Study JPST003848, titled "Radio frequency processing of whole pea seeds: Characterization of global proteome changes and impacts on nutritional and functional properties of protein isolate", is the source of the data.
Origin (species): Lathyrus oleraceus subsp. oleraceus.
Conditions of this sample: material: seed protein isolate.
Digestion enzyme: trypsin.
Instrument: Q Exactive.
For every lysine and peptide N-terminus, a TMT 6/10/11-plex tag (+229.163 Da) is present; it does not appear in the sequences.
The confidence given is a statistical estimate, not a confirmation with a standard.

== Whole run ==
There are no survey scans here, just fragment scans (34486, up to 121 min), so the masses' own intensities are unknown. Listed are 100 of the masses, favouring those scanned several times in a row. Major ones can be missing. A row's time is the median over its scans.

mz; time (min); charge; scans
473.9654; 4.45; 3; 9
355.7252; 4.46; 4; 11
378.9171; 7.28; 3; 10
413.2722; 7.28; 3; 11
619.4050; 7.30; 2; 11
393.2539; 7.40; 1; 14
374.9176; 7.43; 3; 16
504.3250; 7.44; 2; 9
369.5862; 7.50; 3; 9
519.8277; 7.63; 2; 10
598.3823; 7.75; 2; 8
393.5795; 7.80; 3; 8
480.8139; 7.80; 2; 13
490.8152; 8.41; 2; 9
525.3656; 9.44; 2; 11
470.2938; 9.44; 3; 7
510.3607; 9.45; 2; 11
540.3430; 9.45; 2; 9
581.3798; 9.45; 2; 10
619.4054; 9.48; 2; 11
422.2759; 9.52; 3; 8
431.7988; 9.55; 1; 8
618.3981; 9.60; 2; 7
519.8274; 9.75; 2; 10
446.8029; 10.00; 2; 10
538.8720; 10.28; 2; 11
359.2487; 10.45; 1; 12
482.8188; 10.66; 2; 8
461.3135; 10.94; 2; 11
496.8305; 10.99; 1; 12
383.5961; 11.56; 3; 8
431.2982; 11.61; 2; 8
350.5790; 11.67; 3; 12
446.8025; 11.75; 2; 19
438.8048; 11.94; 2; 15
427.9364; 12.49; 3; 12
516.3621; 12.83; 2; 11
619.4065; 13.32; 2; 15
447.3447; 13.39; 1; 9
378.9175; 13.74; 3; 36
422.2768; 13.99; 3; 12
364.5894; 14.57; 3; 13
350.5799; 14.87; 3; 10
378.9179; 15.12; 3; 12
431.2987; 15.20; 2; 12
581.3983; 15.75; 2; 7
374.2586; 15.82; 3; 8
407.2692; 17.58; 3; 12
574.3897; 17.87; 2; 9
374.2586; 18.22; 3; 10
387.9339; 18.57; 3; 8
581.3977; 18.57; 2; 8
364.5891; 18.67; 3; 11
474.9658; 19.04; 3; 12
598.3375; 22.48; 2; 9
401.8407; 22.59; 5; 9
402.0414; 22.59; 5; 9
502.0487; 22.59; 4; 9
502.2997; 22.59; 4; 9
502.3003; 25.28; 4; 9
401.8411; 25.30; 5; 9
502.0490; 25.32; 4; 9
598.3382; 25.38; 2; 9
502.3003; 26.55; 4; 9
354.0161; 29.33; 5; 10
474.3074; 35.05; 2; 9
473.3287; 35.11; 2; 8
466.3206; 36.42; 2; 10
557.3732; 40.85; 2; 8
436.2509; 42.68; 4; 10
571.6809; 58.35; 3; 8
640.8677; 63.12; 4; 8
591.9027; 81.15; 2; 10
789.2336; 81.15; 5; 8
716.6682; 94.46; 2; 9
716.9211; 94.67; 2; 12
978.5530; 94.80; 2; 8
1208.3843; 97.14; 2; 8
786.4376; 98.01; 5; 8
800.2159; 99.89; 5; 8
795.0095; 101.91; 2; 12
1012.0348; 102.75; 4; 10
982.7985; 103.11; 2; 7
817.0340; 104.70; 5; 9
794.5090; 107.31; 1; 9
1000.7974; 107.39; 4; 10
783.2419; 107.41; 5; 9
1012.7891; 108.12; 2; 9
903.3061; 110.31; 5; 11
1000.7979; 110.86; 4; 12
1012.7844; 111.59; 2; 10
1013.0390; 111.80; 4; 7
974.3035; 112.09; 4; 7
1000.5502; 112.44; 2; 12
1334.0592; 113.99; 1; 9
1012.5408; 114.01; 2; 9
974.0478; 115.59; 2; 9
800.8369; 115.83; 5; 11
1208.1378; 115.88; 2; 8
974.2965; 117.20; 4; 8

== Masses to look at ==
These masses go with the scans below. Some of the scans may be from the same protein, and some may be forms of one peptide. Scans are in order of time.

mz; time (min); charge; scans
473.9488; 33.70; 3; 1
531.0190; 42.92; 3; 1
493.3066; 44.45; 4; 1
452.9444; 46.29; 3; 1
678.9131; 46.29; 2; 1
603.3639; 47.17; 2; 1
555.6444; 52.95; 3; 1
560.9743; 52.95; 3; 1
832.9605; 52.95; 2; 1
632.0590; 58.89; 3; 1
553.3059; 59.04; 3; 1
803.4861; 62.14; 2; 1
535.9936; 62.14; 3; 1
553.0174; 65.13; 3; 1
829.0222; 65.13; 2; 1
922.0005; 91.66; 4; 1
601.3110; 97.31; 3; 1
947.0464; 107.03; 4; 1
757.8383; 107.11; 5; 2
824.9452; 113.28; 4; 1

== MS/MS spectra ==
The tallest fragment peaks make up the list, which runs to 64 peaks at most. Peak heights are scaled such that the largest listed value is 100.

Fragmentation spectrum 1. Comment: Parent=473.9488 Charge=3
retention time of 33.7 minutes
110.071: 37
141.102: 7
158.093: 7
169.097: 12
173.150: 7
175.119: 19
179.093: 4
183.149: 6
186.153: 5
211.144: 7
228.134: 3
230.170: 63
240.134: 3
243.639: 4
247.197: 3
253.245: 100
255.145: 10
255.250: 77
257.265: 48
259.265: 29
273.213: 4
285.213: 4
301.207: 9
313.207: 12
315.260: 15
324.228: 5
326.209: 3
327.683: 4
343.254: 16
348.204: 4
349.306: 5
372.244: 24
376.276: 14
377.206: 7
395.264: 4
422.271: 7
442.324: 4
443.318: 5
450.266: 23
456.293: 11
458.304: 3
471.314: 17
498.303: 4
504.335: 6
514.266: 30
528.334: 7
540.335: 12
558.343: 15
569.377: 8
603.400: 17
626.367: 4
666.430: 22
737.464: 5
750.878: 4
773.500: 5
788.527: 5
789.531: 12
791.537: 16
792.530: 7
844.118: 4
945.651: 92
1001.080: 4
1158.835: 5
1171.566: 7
Annotation: immonium H at 110.07, y_1-NH3 at 158.09, y_1 at 175.12, cleaved tag at 230.17, y_2-NH3 at 255.15, b_1 at 377.21, b_2-CH4SO at 450.27, y_4 at 456.29, b_2 at 514.27, y_5 at 569.38, y_6 at 666.43, y_7 at 737.46
Leading candidate: M[Oxidation]HPAAPLLAPR isolated at M+1, probability 90%
From: Cytochrome P450 71A1 (KIW84_053466, A0A9D4WSV0)

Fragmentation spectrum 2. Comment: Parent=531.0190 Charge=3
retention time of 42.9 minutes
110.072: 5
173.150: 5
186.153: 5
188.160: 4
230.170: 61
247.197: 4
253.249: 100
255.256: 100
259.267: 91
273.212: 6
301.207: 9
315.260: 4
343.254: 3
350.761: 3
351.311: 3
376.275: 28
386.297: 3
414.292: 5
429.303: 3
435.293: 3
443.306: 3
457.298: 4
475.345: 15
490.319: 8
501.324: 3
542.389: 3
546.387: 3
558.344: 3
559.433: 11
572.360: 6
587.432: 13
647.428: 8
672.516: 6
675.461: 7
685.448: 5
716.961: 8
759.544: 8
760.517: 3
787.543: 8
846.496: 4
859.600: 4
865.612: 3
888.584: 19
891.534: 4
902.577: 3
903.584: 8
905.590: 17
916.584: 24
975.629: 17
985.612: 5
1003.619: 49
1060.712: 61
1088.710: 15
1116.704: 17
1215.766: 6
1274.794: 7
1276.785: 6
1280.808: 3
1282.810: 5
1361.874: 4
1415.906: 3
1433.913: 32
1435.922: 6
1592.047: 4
Annotation: cleaved tag at 230.17, b_2++ at 350.76, y_1 at 376.28, y_2 at 475.35, a_1 at 559.43, b_1 at 587.43, a_2 at 672.52, y_4 at 675.46, a_3 at 759.54, b_3 at 787.54, y_6 at 891.53, b_4 at 916.58, a_5 at 975.63, b_5-H2O at 985.61, b_5 at 1003.62, a_6 at 1088.71, b_6 at 1116.70, b_7 at 1215.77
Leading candidate: KLSESIVK, probability 99%
From: Protein CutA, chloroplastic (KIW84_051568, A0A9D4WMZ9)

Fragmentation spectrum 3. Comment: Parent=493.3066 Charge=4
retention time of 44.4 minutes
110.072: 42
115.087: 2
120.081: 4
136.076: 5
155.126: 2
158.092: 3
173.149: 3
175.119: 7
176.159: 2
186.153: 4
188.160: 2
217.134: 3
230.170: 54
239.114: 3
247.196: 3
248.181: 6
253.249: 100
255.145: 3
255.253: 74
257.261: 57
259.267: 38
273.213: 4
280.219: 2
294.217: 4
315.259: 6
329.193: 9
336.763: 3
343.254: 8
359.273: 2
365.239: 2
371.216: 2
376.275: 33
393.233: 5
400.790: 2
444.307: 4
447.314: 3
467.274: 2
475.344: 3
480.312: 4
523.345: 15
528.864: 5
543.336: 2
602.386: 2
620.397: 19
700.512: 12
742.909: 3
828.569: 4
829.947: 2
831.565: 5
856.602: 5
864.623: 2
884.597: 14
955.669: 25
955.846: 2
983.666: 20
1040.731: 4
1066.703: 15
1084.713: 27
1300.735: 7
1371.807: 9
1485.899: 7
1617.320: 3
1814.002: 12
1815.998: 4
Annotation: immonium H at 110.07, immonium F at 120.08, cleaved tag at 230.17, a_1 at 315.26, b_1 at 343.25, y_1 at 376.28, y_2 at 523.35, b_7-H2O++ at 602.39, y_3 at 620.40, b_2 at 700.51, a_4 at 856.60, b_4 at 884.60, a_5 at 955.67, b_5 at 983.67, b_6-H2O at 1066.70, b_6 at 1084.71
Leading candidate: IKPSVTHEPFK, probability 99%
From: Homogentisate 1,2-dioxygenase (KIW84_044122, A0A9D4XK84)

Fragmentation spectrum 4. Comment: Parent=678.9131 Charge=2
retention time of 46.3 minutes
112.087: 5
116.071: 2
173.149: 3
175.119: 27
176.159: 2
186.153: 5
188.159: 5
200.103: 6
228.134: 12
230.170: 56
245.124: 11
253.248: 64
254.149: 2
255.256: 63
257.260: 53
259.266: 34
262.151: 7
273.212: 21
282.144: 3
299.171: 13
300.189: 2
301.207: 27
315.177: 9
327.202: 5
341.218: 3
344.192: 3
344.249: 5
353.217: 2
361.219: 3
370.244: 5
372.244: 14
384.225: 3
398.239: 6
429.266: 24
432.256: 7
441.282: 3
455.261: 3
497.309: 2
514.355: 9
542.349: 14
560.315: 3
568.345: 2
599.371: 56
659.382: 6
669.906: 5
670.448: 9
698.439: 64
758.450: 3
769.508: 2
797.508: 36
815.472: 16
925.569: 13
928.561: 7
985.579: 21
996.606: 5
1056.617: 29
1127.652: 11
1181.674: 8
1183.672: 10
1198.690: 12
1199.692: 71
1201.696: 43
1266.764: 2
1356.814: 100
Annotation: immonium R-NH3 at 112.09, y_1 at 175.12, internal GIG at 228.13, cleaved tag at 230.17, y_2-NH3 at 245.12, y_2 at 262.15, a_1 at 273.21, internal VQA at 299.17, b_1 at 301.21, internal VVQ at 327.20, y_3-NH3 at 344.19, a_2 at 344.25, y_3 at 361.22, b_2 at 372.24, internal GVVQ at 384.23, internal VVQA at 398.24, b_3 at 429.27, y_4 at 432.26, a_4 at 514.36, b_4 at 542.35, y_5 at 560.32, b_5 at 599.37, y_6 at 659.38, precursor-H2O++ at 669.91, a_6 at 670.45, b_6 at 698.44, y_7 at 758.45, a_7 at 769.51, b_7 at 797.51, y_8 at 815.47, b_8 at 925.57, y_9 at 928.56, y_10 at 985.58, b_9 at 996.61, y_11 at 1056.62, precursor at 1356.81
Leading candidate: AAGIGVVQAVSR, probability 99%
From: Outer envelope pore protein 16-2, chloroplastic (KIW84_040881, A0A9D5AQE3)

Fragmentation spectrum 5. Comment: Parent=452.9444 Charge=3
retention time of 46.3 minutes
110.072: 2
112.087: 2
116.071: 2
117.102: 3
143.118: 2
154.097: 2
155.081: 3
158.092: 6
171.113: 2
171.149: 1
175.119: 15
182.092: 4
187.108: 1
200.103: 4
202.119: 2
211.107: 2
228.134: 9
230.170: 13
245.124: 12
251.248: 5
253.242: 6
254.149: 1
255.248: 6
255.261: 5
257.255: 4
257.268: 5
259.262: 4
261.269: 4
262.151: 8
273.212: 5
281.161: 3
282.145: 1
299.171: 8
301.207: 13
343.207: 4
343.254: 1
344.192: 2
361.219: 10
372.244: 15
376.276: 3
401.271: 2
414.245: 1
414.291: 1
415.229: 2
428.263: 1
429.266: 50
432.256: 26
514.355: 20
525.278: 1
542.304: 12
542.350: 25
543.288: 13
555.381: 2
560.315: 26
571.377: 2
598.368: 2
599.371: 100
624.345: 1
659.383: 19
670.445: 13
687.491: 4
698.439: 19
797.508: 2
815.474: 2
Same neutral mass as scan 4, in a different charge state and at about the same time. The peaks in common include scan 4's b_7, y_1, y_2, y_3, y_4, y_5, y_6 and y_8.
Annotation: immonium R-NH3 at 112.09, internal GI-CO at 143.12, y_1-NH3 at 158.09, internal GI at 171.11, y_1 at 175.12, internal VS at 187.11, internal QA at 200.10, internal VQ at 228.13, cleaved tag at 230.17, y_2-NH3 at 245.12, y_2 at 262.15, a_1 at 273.21, internal VQA at 299.17, b_1 at 301.21, y_3-H2O at 343.21, y_3-NH3 at 344.19, y_3 at 361.22, b_2 at 372.24, a_3 at 401.27, y_4-H2O at 414.25, y_4-NH3 at 415.23, b_3 at 429.27, y_4 at 432.26, a_4 at 514.36, y_5-H2O at 542.30, b_4 at 542.35, y_5-NH3 at 543.29, y_5 at 560.32, a_5 at 571.38, b_5 at 599.37, y_6 at 659.38, a_6 at 670.45, b_6 at 698.44, b_7 at 797.51, y_8 at 815.47
Leading candidate: AAGIGVVQAVSR, probability 99%
From: Outer envelope pore protein 16-2, chloroplastic (KIW84_040881, A0A9D5AQE3)

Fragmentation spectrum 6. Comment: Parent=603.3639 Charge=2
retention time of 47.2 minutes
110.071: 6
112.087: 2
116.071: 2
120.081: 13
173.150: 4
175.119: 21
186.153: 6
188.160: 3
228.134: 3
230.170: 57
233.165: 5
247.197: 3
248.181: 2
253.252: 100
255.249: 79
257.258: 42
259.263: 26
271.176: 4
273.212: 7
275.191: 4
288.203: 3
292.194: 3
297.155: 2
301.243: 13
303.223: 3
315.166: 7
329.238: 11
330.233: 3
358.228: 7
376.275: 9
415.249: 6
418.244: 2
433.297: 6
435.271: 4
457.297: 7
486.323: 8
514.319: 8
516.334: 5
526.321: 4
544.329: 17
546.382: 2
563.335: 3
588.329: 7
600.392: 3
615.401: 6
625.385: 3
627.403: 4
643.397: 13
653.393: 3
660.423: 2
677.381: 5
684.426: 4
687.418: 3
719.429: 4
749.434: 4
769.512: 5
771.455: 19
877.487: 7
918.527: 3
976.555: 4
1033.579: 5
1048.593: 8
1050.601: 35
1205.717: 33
Annotation: immonium R-NH3 at 112.09, immonium F at 120.08, y_1 at 175.12, cleaved tag at 230.17, y_2-NH3 at 271.18, y_2 at 288.20, internal QSV-H2O at 297.16, a_1 at 301.24, internal QSV at 315.17, b_1 at 329.24, y_3-NH3 at 418.24, y_3 at 435.27, b_2 at 457.30, a_3 at 516.33, b_3-H2O at 526.32, b_3 at 544.33, y_4 at 563.34, a_4 at 615.40, b_4-H2O at 625.39, b_4 at 643.40, y_6 at 749.43, b_5 at 771.46, y_7 at 877.49, b_6 at 918.53, precursor at 1205.72
Leading candidate: VQSVQFIR, probability 99%
From: Cytochrome P450 71A1 (KIW84_053466, A0A9D4WSV0)

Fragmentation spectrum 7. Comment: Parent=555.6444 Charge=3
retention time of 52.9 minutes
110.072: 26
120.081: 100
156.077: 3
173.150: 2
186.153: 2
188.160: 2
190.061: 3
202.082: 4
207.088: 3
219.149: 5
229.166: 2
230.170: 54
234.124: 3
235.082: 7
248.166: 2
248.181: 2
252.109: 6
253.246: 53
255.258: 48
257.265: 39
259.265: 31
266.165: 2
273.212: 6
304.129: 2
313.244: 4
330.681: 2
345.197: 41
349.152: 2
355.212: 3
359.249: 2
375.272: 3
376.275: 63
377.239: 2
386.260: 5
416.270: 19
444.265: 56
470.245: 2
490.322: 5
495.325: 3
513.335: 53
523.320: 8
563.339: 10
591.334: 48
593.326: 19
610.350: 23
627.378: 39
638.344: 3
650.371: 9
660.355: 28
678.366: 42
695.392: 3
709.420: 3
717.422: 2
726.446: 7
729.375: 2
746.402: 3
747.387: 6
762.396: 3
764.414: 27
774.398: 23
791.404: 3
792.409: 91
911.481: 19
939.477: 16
Annotation: immonium H at 110.07, immonium F at 120.08, internal SN at 202.08, cleaved tag at 230.17, internal NH at 252.11, b_1 at 345.20, internal FSN at 349.15, y_4-NH3++ at 355.21, y_1-NH3 at 359.25, y_1 at 376.28, a_2 at 416.27, b_2 at 444.27, y_2-H2O at 495.33, y_2 at 513.34, a_3 at 563.34, b_3 at 591.33, y_3-NH3 at 610.35, y_3 at 627.38, a_4 at 650.37, b_4-H2O at 660.36, b_4 at 678.37, y_4-NH3 at 709.42, y_4 at 726.45, a_5 at 764.41, b_5-H2O at 774.40, b_5 at 792.41, a_6 at 911.48, b_6 at 939.48
Leading candidate: DVFSNFVNHK, probability 99%
From: EF-hand domain-containing protein (KIW84_074077, A0A9D4VT33)

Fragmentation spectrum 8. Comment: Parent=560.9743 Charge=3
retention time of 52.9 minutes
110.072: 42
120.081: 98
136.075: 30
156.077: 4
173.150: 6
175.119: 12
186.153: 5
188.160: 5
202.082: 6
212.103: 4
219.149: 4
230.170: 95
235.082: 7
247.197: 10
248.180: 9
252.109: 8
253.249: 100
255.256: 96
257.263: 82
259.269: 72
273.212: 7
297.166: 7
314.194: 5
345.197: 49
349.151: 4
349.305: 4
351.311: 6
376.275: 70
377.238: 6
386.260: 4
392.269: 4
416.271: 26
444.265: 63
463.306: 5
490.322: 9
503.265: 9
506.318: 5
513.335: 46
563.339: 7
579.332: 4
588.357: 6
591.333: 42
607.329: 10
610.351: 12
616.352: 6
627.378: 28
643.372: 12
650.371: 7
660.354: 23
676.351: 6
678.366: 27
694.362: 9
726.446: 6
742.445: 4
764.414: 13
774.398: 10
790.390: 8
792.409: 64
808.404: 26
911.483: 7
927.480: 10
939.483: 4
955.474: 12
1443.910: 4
Annotation: no assignments
Leading candidate: no confident match

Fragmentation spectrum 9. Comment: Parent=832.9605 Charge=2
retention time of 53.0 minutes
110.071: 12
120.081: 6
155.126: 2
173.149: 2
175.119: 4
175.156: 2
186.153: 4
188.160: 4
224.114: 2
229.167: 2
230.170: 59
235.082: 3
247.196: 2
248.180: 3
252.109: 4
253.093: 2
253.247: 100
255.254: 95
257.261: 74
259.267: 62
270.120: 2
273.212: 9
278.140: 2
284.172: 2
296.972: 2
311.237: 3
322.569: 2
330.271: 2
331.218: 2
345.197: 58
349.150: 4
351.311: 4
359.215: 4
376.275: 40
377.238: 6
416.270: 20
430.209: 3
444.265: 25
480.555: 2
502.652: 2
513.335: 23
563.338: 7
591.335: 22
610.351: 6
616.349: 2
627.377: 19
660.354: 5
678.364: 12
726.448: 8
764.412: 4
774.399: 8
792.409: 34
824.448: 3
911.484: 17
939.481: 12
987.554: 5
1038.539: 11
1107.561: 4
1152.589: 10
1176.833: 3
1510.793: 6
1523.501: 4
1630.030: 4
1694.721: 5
Same neutral mass as scan 7, at another charge and at about the same time. The peaks in common include scan 7's b_3, b_4, b_5, b_6, y_1, y_2, y_3 and y_4.
Annotation: immonium H at 110.07, immonium F at 120.08, cleaved tag at 230.17, b_1 at 345.20, internal FSN at 349.15, y_1 at 376.28, a_2 at 416.27, b_2 at 444.27, y_2 at 513.34, a_3 at 563.34, b_3 at 591.34, y_3-NH3 at 610.35, y_3 at 627.38, b_4-H2O at 660.35, b_4 at 678.36, y_4 at 726.45, a_5 at 764.41, b_5-H2O at 774.40, b_5 at 792.41, precursor-NH3++ at 824.45, a_6 at 911.48, b_6 at 939.48, y_6 at 987.55, b_7 at 1038.54, b_8 at 1152.59
Leading candidate: DVFSNFVNHK, probability 99%
From: EF-hand domain-containing protein (KIW84_074077, A0A9D4VT33)

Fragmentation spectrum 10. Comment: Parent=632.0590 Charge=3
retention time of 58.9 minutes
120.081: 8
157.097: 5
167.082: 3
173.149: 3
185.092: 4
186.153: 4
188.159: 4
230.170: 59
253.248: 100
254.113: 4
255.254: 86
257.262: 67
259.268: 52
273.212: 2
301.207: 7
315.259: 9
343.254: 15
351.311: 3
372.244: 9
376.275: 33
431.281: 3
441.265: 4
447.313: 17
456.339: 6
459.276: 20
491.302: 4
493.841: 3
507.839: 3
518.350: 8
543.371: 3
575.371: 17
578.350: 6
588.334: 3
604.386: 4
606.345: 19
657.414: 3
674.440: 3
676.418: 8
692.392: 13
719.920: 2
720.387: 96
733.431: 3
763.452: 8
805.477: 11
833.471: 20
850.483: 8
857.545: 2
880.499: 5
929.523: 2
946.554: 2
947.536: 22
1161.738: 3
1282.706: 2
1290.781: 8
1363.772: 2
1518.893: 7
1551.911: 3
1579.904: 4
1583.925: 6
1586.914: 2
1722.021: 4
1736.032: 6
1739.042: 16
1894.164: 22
Annotation: immonium F at 120.08, cleaved tag at 230.17, a_1 at 315.26, b_1 at 343.25, y_1 at 376.28, b_2 at 456.34, y_2 at 491.30, b_5++ at 507.84, b_3 at 543.37, y_3 at 604.39, b_4 at 657.41, y_8++ at 719.92, y_4 at 733.43, y_5 at 880.50, b_6 at 1161.74, b_7 at 1290.78, b_9 at 1518.89, y_9 at 1551.91, precursor at 1894.16
Leading candidate: LLSNKFELDK, probability 90%
From: EF-hand domain-containing protein (KIW84_074077, A0A9D4VT33)
Likely interfering peptide: AASFNIIPSSTGAAK (3+, m/z 631.70): b_2 at 372.24, y_2 at 447.31, b_3 at 459.28, y_3 at 518.35, y_4 at 575.37, b_4 at 606.35, y_5 at 676.42, b_5 at 720.39, y_6 at 763.45, b_6 at 833.47, y_7 at 850.48, b_7 at 946.55, y_8 at 947.54

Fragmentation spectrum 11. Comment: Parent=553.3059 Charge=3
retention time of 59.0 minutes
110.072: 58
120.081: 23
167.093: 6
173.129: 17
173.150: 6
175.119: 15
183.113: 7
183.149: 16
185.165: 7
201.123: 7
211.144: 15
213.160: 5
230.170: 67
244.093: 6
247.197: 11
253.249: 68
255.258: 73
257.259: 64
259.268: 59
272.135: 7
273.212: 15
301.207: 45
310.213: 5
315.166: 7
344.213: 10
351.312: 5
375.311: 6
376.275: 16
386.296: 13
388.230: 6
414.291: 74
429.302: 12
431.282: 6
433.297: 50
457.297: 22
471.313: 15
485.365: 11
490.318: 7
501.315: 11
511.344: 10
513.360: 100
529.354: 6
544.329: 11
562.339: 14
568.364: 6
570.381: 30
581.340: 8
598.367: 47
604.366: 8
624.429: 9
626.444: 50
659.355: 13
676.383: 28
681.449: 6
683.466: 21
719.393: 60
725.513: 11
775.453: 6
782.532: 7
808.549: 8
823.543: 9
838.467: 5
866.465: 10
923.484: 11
Annotation: immonium H at 110.07, immonium F at 120.08, y_1 at 175.12, cleaved tag at 230.17, y_2-NH3 at 272.14, internal PLV at 310.21, b_2 at 344.21, y_3 at 388.23, a_3 at 429.30, b_3 at 457.30, y_4 at 501.32, y_5-NH3 at 581.34, y_5 at 598.37, b_4 at 604.37, b_5 at 719.39, a_6 at 838.47, b_6 at 866.47, b_7 at 923.48
Leading candidate: GGLFDFGHPLVNR, probability 99%
From: Outer envelope pore protein 16-2, chloroplastic (KIW84_040881, A0A9D5AQE3)

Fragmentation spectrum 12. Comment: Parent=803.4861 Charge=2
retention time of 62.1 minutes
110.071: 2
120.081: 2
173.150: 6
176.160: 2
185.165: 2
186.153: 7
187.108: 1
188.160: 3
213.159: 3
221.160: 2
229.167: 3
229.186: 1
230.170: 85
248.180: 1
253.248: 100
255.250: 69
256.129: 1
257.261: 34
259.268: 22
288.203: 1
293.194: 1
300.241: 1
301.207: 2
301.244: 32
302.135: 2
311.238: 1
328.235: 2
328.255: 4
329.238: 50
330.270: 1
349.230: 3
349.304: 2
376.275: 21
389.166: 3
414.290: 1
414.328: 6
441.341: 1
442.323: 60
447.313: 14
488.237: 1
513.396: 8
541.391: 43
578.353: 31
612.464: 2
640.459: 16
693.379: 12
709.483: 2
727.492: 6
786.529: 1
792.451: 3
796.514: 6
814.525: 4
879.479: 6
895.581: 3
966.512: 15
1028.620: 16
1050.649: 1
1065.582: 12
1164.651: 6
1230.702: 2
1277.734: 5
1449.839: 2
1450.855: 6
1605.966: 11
Annotation: internal LV-CO at 185.17, internal VS at 187.11, internal LV at 213.16, cleaved tag at 230.17, a_1 at 301.24, internal SVD at 302.14, b_1 at 329.24, y_1 at 376.28, internal SSVD at 389.17, a_2 at 414.33, b_2 at 442.32, y_2 at 447.31, a_3 at 513.40, b_3 at 541.39, y_3 at 578.35, a_4 at 612.46, b_4 at 640.46, y_4 at 693.38, b_5-H2O at 709.48, b_5 at 727.49, a_6 at 786.53, y_5 at 792.45, b_6-H2O at 796.51, b_6 at 814.53, y_6 at 879.48, b_7-H2O at 895.58, y_7 at 966.51, b_8 at 1028.62, y_8 at 1065.58, y_9 at 1164.65, b_10 at 1230.70, y_10 at 1277.73, precursor at 1605.97
Leading candidate: VLVVSSVDMAK, probability 99%
From: Cytochrome P450 71A1 (KIW84_053466, A0A9D4WSV0)

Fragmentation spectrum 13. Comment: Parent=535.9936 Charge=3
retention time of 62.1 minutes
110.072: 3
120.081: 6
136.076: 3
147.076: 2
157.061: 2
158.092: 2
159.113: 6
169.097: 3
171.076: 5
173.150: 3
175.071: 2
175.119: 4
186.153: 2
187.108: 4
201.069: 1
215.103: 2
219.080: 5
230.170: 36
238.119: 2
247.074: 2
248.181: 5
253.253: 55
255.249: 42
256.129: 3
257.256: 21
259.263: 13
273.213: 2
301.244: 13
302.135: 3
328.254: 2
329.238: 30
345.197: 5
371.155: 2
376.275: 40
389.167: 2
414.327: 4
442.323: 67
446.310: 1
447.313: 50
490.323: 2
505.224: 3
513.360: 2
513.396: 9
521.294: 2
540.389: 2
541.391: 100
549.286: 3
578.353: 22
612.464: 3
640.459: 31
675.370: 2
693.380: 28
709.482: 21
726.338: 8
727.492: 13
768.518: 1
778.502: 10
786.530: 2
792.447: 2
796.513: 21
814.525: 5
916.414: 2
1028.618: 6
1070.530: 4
Same neutral mass as scan 12, in a different charge state and at about the same time. Recurring here: scan 12's b_5, b_6, b_8, y_1, y_2, y_3, y_4 and y_5.
Annotation: internal SS-CO at 147.08, internal SS-H2O at 157.06, internal VS-CO at 159.11, internal VS-H2O at 169.10, internal SS at 175.07, internal VS at 187.11, internal VD at 215.10, internal DM-CO at 219.08, cleaved tag at 230.17, internal DM at 247.07, a_1 at 301.24, internal SVD at 302.14, b_1 at 329.24, y_1 at 376.28, internal SSVD at 389.17, a_2 at 414.33, b_2 at 442.32, y_2 at 447.31, a_3 at 513.40, b_3 at 541.39, y_3 at 578.35, a_4 at 612.46, b_4 at 640.46, y_4-H2O at 675.37, y_4 at 693.38, b_5-H2O at 709.48, b_5 at 727.49, a_6 at 786.53, y_5 at 792.45, b_6-H2O at 796.51, b_6 at 814.53, b_8 at 1028.62
Leading candidate: VLVVSSVDMAK, probability 99%
From: Cytochrome P450 71A1 (KIW84_053466, A0A9D4WSV0)

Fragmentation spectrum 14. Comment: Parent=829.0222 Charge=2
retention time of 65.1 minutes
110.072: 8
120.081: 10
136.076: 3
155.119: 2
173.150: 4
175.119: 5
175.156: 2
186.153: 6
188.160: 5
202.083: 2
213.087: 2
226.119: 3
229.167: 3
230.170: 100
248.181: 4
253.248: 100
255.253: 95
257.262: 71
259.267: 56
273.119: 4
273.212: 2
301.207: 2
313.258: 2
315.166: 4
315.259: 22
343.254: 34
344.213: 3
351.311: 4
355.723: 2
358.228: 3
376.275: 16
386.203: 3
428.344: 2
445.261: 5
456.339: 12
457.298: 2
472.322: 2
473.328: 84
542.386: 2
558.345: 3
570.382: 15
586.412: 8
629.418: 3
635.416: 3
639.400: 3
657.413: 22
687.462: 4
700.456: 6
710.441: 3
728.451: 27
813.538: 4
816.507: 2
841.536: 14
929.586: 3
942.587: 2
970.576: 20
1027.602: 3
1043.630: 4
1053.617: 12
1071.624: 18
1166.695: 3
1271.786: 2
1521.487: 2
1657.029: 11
Annotation: cleaved tag at 230.17, internal NSA at 273.12, internal LNS at 315.17, a_1 at 315.26, b_1 at 343.25, y_1 at 376.28, internal LNSA at 386.20, a_2 at 428.34, b_2 at 456.34, y_2 at 473.33, a_3 at 542.39, b_3 at 570.38, y_3 at 586.41, a_4 at 629.42, b_4-H2O at 639.40, b_4 at 657.41, y_4 at 687.46, a_5 at 700.46, b_5-H2O at 710.44, b_5 at 728.45, a_6 at 813.54, y_5 at 816.51, b_6 at 841.54, y_6 at 929.59, a_7 at 942.59, b_7 at 970.58, a_8 at 1043.63, b_8-H2O at 1053.62, b_8 at 1071.62, b_9-H2O at 1166.70, precursor at 1657.03
Leading candidate: ILNSAIETIPK, probability 99%
From: EF-hand domain-containing protein (KIW84_074077, A0A9D4VT33)

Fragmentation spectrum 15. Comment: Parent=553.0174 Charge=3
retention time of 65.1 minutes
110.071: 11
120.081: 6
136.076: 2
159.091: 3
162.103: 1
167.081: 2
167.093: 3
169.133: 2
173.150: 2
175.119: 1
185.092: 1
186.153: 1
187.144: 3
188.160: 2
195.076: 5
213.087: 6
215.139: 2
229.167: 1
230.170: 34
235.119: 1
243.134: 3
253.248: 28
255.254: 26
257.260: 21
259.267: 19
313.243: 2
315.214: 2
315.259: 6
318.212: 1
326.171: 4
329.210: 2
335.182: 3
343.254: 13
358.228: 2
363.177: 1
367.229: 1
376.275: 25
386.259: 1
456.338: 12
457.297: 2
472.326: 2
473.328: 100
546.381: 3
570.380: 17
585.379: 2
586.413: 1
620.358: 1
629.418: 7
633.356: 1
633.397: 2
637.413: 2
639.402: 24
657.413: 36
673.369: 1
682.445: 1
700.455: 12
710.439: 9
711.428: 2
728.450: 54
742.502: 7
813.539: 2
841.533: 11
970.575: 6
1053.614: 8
Same neutral mass as scan 14, in a different charge state and at about the same time. Recurring here: that scan's b_3, b_4, b_5, b_6, b_7, y_1, y_2 and y_3.
Annotation: internal TI-CO at 187.14, internal TI at 215.14, cleaved tag at 230.17, internal IE at 243.13, a_1 at 315.26, b_1 at 343.25, y_1 at 376.28, b_2 at 456.34, y_2 at 473.33, b_3 at 570.38, y_3 at 586.41, a_4 at 629.42, b_4-H2O at 639.40, b_4 at 657.41, a_5 at 700.46, b_5-H2O at 710.44, b_5-NH3 at 711.43, b_5 at 728.45, a_6 at 813.54, b_6 at 841.53, b_7 at 970.58, b_8-H2O at 1053.61
Leading candidate: ILNSAIETIPK, probability 99%
From: EF-hand domain-containing protein (KIW84_074077, A0A9D4VT33)

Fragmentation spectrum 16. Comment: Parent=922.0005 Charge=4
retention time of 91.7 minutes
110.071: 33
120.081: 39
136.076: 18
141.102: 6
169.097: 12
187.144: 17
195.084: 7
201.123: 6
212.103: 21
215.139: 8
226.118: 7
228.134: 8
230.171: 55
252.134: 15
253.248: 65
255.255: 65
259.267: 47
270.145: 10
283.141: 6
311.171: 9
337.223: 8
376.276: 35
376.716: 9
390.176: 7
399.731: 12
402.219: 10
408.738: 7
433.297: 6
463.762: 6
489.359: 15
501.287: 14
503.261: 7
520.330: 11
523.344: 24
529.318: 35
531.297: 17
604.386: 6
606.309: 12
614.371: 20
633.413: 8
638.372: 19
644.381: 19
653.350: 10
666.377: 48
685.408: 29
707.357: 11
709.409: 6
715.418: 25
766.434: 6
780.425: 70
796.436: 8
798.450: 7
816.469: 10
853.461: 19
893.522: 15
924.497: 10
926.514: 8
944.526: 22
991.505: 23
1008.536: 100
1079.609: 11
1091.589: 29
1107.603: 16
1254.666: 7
Annotation: no assignments
Leading candidate: none found

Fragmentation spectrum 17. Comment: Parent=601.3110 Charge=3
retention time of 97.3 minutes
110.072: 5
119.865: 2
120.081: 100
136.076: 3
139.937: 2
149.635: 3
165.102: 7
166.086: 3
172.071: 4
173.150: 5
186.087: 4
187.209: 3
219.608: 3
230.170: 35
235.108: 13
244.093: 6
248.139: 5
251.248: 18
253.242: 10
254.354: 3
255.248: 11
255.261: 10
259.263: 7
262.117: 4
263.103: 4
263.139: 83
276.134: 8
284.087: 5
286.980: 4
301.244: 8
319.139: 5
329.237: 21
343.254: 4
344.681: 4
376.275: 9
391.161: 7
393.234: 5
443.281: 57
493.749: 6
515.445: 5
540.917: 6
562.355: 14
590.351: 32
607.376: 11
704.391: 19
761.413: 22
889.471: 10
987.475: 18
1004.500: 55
Annotation: immonium F at 120.08, y_1 at 166.09, internal NG at 172.07, internal GQ at 186.09, cleaved tag at 230.17, internal DF-CO at 235.11, internal QD at 244.09, internal FQ-CO at 248.14, internal NF at 262.12, internal DF at 263.10, y_2 at 263.14, internal FQ at 276.13, a_1 at 301.24, internal FNG at 319.14, b_1 at 329.24, internal QDF at 391.16, b_2 at 443.28, a_3 at 562.36, b_3 at 590.35, b_4 at 704.39, b_5 at 761.41, b_6 at 889.47, b_7-NH3 at 987.48, b_7 at 1004.50
Leading candidate: VNFNGQDFQFIPF, probability 99%
From: Cytochrome P450 71A1 (KIW84_053466, A0A9D4WSV0)

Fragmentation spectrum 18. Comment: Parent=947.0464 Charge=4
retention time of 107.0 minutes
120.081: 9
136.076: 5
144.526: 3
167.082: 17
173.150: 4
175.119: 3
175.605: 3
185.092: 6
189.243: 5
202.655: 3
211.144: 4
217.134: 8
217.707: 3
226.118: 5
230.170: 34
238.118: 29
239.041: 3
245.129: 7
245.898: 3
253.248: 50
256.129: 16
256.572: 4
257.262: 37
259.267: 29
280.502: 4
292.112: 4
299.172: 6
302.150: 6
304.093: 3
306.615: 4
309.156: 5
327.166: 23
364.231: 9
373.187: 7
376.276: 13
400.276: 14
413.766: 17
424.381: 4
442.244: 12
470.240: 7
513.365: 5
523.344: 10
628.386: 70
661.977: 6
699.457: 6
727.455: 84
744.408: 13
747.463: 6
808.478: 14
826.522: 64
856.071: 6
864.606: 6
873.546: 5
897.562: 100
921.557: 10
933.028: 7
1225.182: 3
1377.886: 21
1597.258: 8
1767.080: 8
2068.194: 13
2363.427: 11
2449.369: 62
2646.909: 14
Annotation: immonium F at 120.08, internal PS-H2O at 167.08, internal PS at 185.09, internal LP at 211.14, internal PF-CO at 217.13, cleaved tag at 230.17, internal APS-H2O at 238.12, internal PF at 245.13, internal APS at 256.13, internal AVQ at 299.17, internal PFG at 302.15, internal APSA at 327.17, internal PFGA at 373.19, y_1 at 376.28, b_2 at 400.28, internal PPFGA at 470.24, b_3 at 513.37, y_2 at 523.34, b_4 at 628.39, a_5 at 699.46, b_5 at 727.46, y_5 at 808.48, b_6 at 826.52, b_7 at 897.56, y_6 at 921.56, y_18++ at 1225.18, y_8 at 1377.89, y_18 at 2449.37
Leading candidate: VALDVVAPSAALPPFGAVQEMDKVIGEVFK, probability 90%
From: EF-hand domain-containing protein (KIW84_074077, A0A9D4VT33)

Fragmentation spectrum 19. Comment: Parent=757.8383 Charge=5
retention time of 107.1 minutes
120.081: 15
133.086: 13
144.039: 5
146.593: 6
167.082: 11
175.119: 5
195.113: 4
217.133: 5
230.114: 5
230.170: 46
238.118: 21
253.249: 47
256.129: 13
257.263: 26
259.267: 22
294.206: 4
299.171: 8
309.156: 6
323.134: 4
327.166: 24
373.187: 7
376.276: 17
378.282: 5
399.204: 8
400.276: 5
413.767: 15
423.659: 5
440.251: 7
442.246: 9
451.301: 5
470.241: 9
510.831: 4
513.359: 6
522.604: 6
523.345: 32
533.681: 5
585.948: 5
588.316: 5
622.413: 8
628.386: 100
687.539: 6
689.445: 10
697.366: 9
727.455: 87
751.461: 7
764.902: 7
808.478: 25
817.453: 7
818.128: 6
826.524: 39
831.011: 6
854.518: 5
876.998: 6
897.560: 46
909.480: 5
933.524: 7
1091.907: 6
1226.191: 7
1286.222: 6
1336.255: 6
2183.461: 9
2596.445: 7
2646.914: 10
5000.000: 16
Same neutral mass as scan 18, at another charge and at about the same time. Recurring here: scan 18's b_3, b_4, b_5, b_6, b_7, y_1, y_2 and y_5.
Annotation: immonium F at 120.08, internal PP at 195.11, internal SAA at 230.11, cleaved tag at 230.17, internal APS-H2O at 238.12, internal APS at 256.13, internal AVQ at 299.17, internal APSA at 327.17, internal PFGA at 373.19, y_1 at 376.28, internal PPFG at 399.20, b_2 at 400.28, internal PSAAL at 440.25, internal PPFGA at 470.24, b_3 at 513.36, y_2 at 523.35, y_3 at 622.41, b_4 at 628.39, y_8++ at 689.45, b_5 at 727.46, y_4 at 751.46, y_5 at 808.48, b_6 at 826.52, y_11++ at 877.00, b_7 at 897.56
Leading candidate: VALDVVAPSAALPPFGAVQEMDKVIGEVFK, probability 90%
From: EF-hand domain-containing protein (KIW84_074077, A0A9D4VT33)

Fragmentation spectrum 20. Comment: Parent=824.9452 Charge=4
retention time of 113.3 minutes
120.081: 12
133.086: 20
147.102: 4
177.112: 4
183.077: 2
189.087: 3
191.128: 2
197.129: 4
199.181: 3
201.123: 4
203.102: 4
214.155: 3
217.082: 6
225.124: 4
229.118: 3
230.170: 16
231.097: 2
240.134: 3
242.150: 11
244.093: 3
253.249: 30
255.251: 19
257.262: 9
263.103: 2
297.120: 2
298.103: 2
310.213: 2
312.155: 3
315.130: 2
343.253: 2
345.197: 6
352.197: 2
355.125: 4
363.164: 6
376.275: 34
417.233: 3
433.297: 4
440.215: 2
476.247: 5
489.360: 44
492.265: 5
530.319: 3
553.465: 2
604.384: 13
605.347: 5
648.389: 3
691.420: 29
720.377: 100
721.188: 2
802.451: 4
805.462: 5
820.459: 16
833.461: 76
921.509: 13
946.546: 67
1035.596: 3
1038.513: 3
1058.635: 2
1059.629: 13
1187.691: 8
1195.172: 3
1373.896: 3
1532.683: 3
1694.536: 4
Annotation: immonium F at 120.08, internal SE-CO at 189.09, internal LS at 201.12, internal TE-CO at 203.10, internal LQ-CO at 214.16, internal SE at 217.08, internal LD at 229.12, cleaved tag at 230.17, internal TE at 231.10, internal LQ at 242.15, internal ADG at 244.09, internal FD at 263.10, internal QAD at 315.13, b_1 at 345.20, y_1 at 376.28, y_2 at 489.36, b_2 at 492.27, y_3 at 604.38, b_3 at 605.35, y_4 at 691.42, b_4 at 720.38, y_5-H2O at 802.45, a_5 at 805.46, y_5 at 820.46, b_5 at 833.46, y_6 at 921.51, b_6 at 946.55, b_7 at 1059.63, b_8 at 1187.69
Leading candidate: DFLDILLQLQADGLSEFDLTESDLK, probability 99%
From: Cytochrome P450 71A1 (KIW84_053466, A0A9D4WSV0)

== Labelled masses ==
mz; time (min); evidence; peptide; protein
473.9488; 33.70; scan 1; M[Oxidation]HPAAPLLAPR isolated at M+1; Cytochrome P450 71A1 (A0A9D4WSV0)
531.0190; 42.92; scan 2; KLSESIVK; Protein CutA, chloroplastic (A0A9D4WMZ9)
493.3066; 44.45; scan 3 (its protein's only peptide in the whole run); IKPSVTHEPFK; Homogentisate 1,2-dioxygenase (A0A9D4XK84) (rests on one peptide)
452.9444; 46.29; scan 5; AAGIGVVQAVSR; Outer envelope pore protein 16-2, chloroplastic (A0A9D5AQE3)
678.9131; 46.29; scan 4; AAGIGVVQAVSR; Outer envelope pore protein 16-2, chloroplastic (A0A9D5AQE3)
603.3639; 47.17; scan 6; VQSVQFIR; Cytochrome P450 71A1 (A0A9D4WSV0)
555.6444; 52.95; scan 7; DVFSNFVNHK; EF-hand domain-containing protein (A0A9D4VT33)
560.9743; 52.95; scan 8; unlabelled; -
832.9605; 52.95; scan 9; DVFSNFVNHK; EF-hand domain-containing protein (A0A9D4VT33)
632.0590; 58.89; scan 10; LLSNKFELDK; EF-hand domain-containing protein (A0A9D4VT33)
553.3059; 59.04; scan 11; GGLFDFGHPLVNR; Outer envelope pore protein 16-2, chloroplastic (A0A9D5AQE3)
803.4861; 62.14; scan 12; VLVVSSVDMAK; Cytochrome P450 71A1 (A0A9D4WSV0)
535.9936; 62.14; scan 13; VLVVSSVDMAK; Cytochrome P450 71A1 (A0A9D4WSV0)
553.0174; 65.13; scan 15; ILNSAIETIPK; EF-hand domain-containing protein (A0A9D4VT33)
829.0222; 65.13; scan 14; ILNSAIETIPK; EF-hand domain-containing protein (A0A9D4VT33)
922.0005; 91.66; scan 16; unlabelled; -
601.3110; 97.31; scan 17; VNFNGQDFQFIPF; Cytochrome P450 71A1 (A0A9D4WSV0)
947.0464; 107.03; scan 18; VALDVVAPSAALPPFGAVQEMDKVIGEVFK; EF-hand domain-containing protein (A0A9D4VT33)
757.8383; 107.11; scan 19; VALDVVAPSAALPPFGAVQEMDKVIGEVFK; EF-hand domain-containing protein (A0A9D4VT33)
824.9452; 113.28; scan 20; DFLDILLQLQADGLSEFDLTESDLK; Cytochrome P450 71A1 (A0A9D4WSV0)

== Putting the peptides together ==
- Scans 1, 6, 12, 13, 17 and 20: 5 peptides of Cytochrome P450 71A1 (KIW84_053466, A0A9D4WSV0). These scans cover residues 15-25, 80-87, 206-230, 300-310 and 359-371 of its 442 residues.
- Scans 4, 5 and 11: 2 peptides of Outer envelope pore protein 16-2, chloroplastic (KIW84_040881, A0A9D5AQE3). These scans cover residues 56-68 and 76-87 of its 213 residues.
- Scans 7, 9, 10, 14, 15, 18 and 19: 4 peptides of EF-hand domain-containing protein (KIW84_074077, A0A9D4VT33). These scans cover residues 25-34, 242-262 and 275-304 of its 369 residues.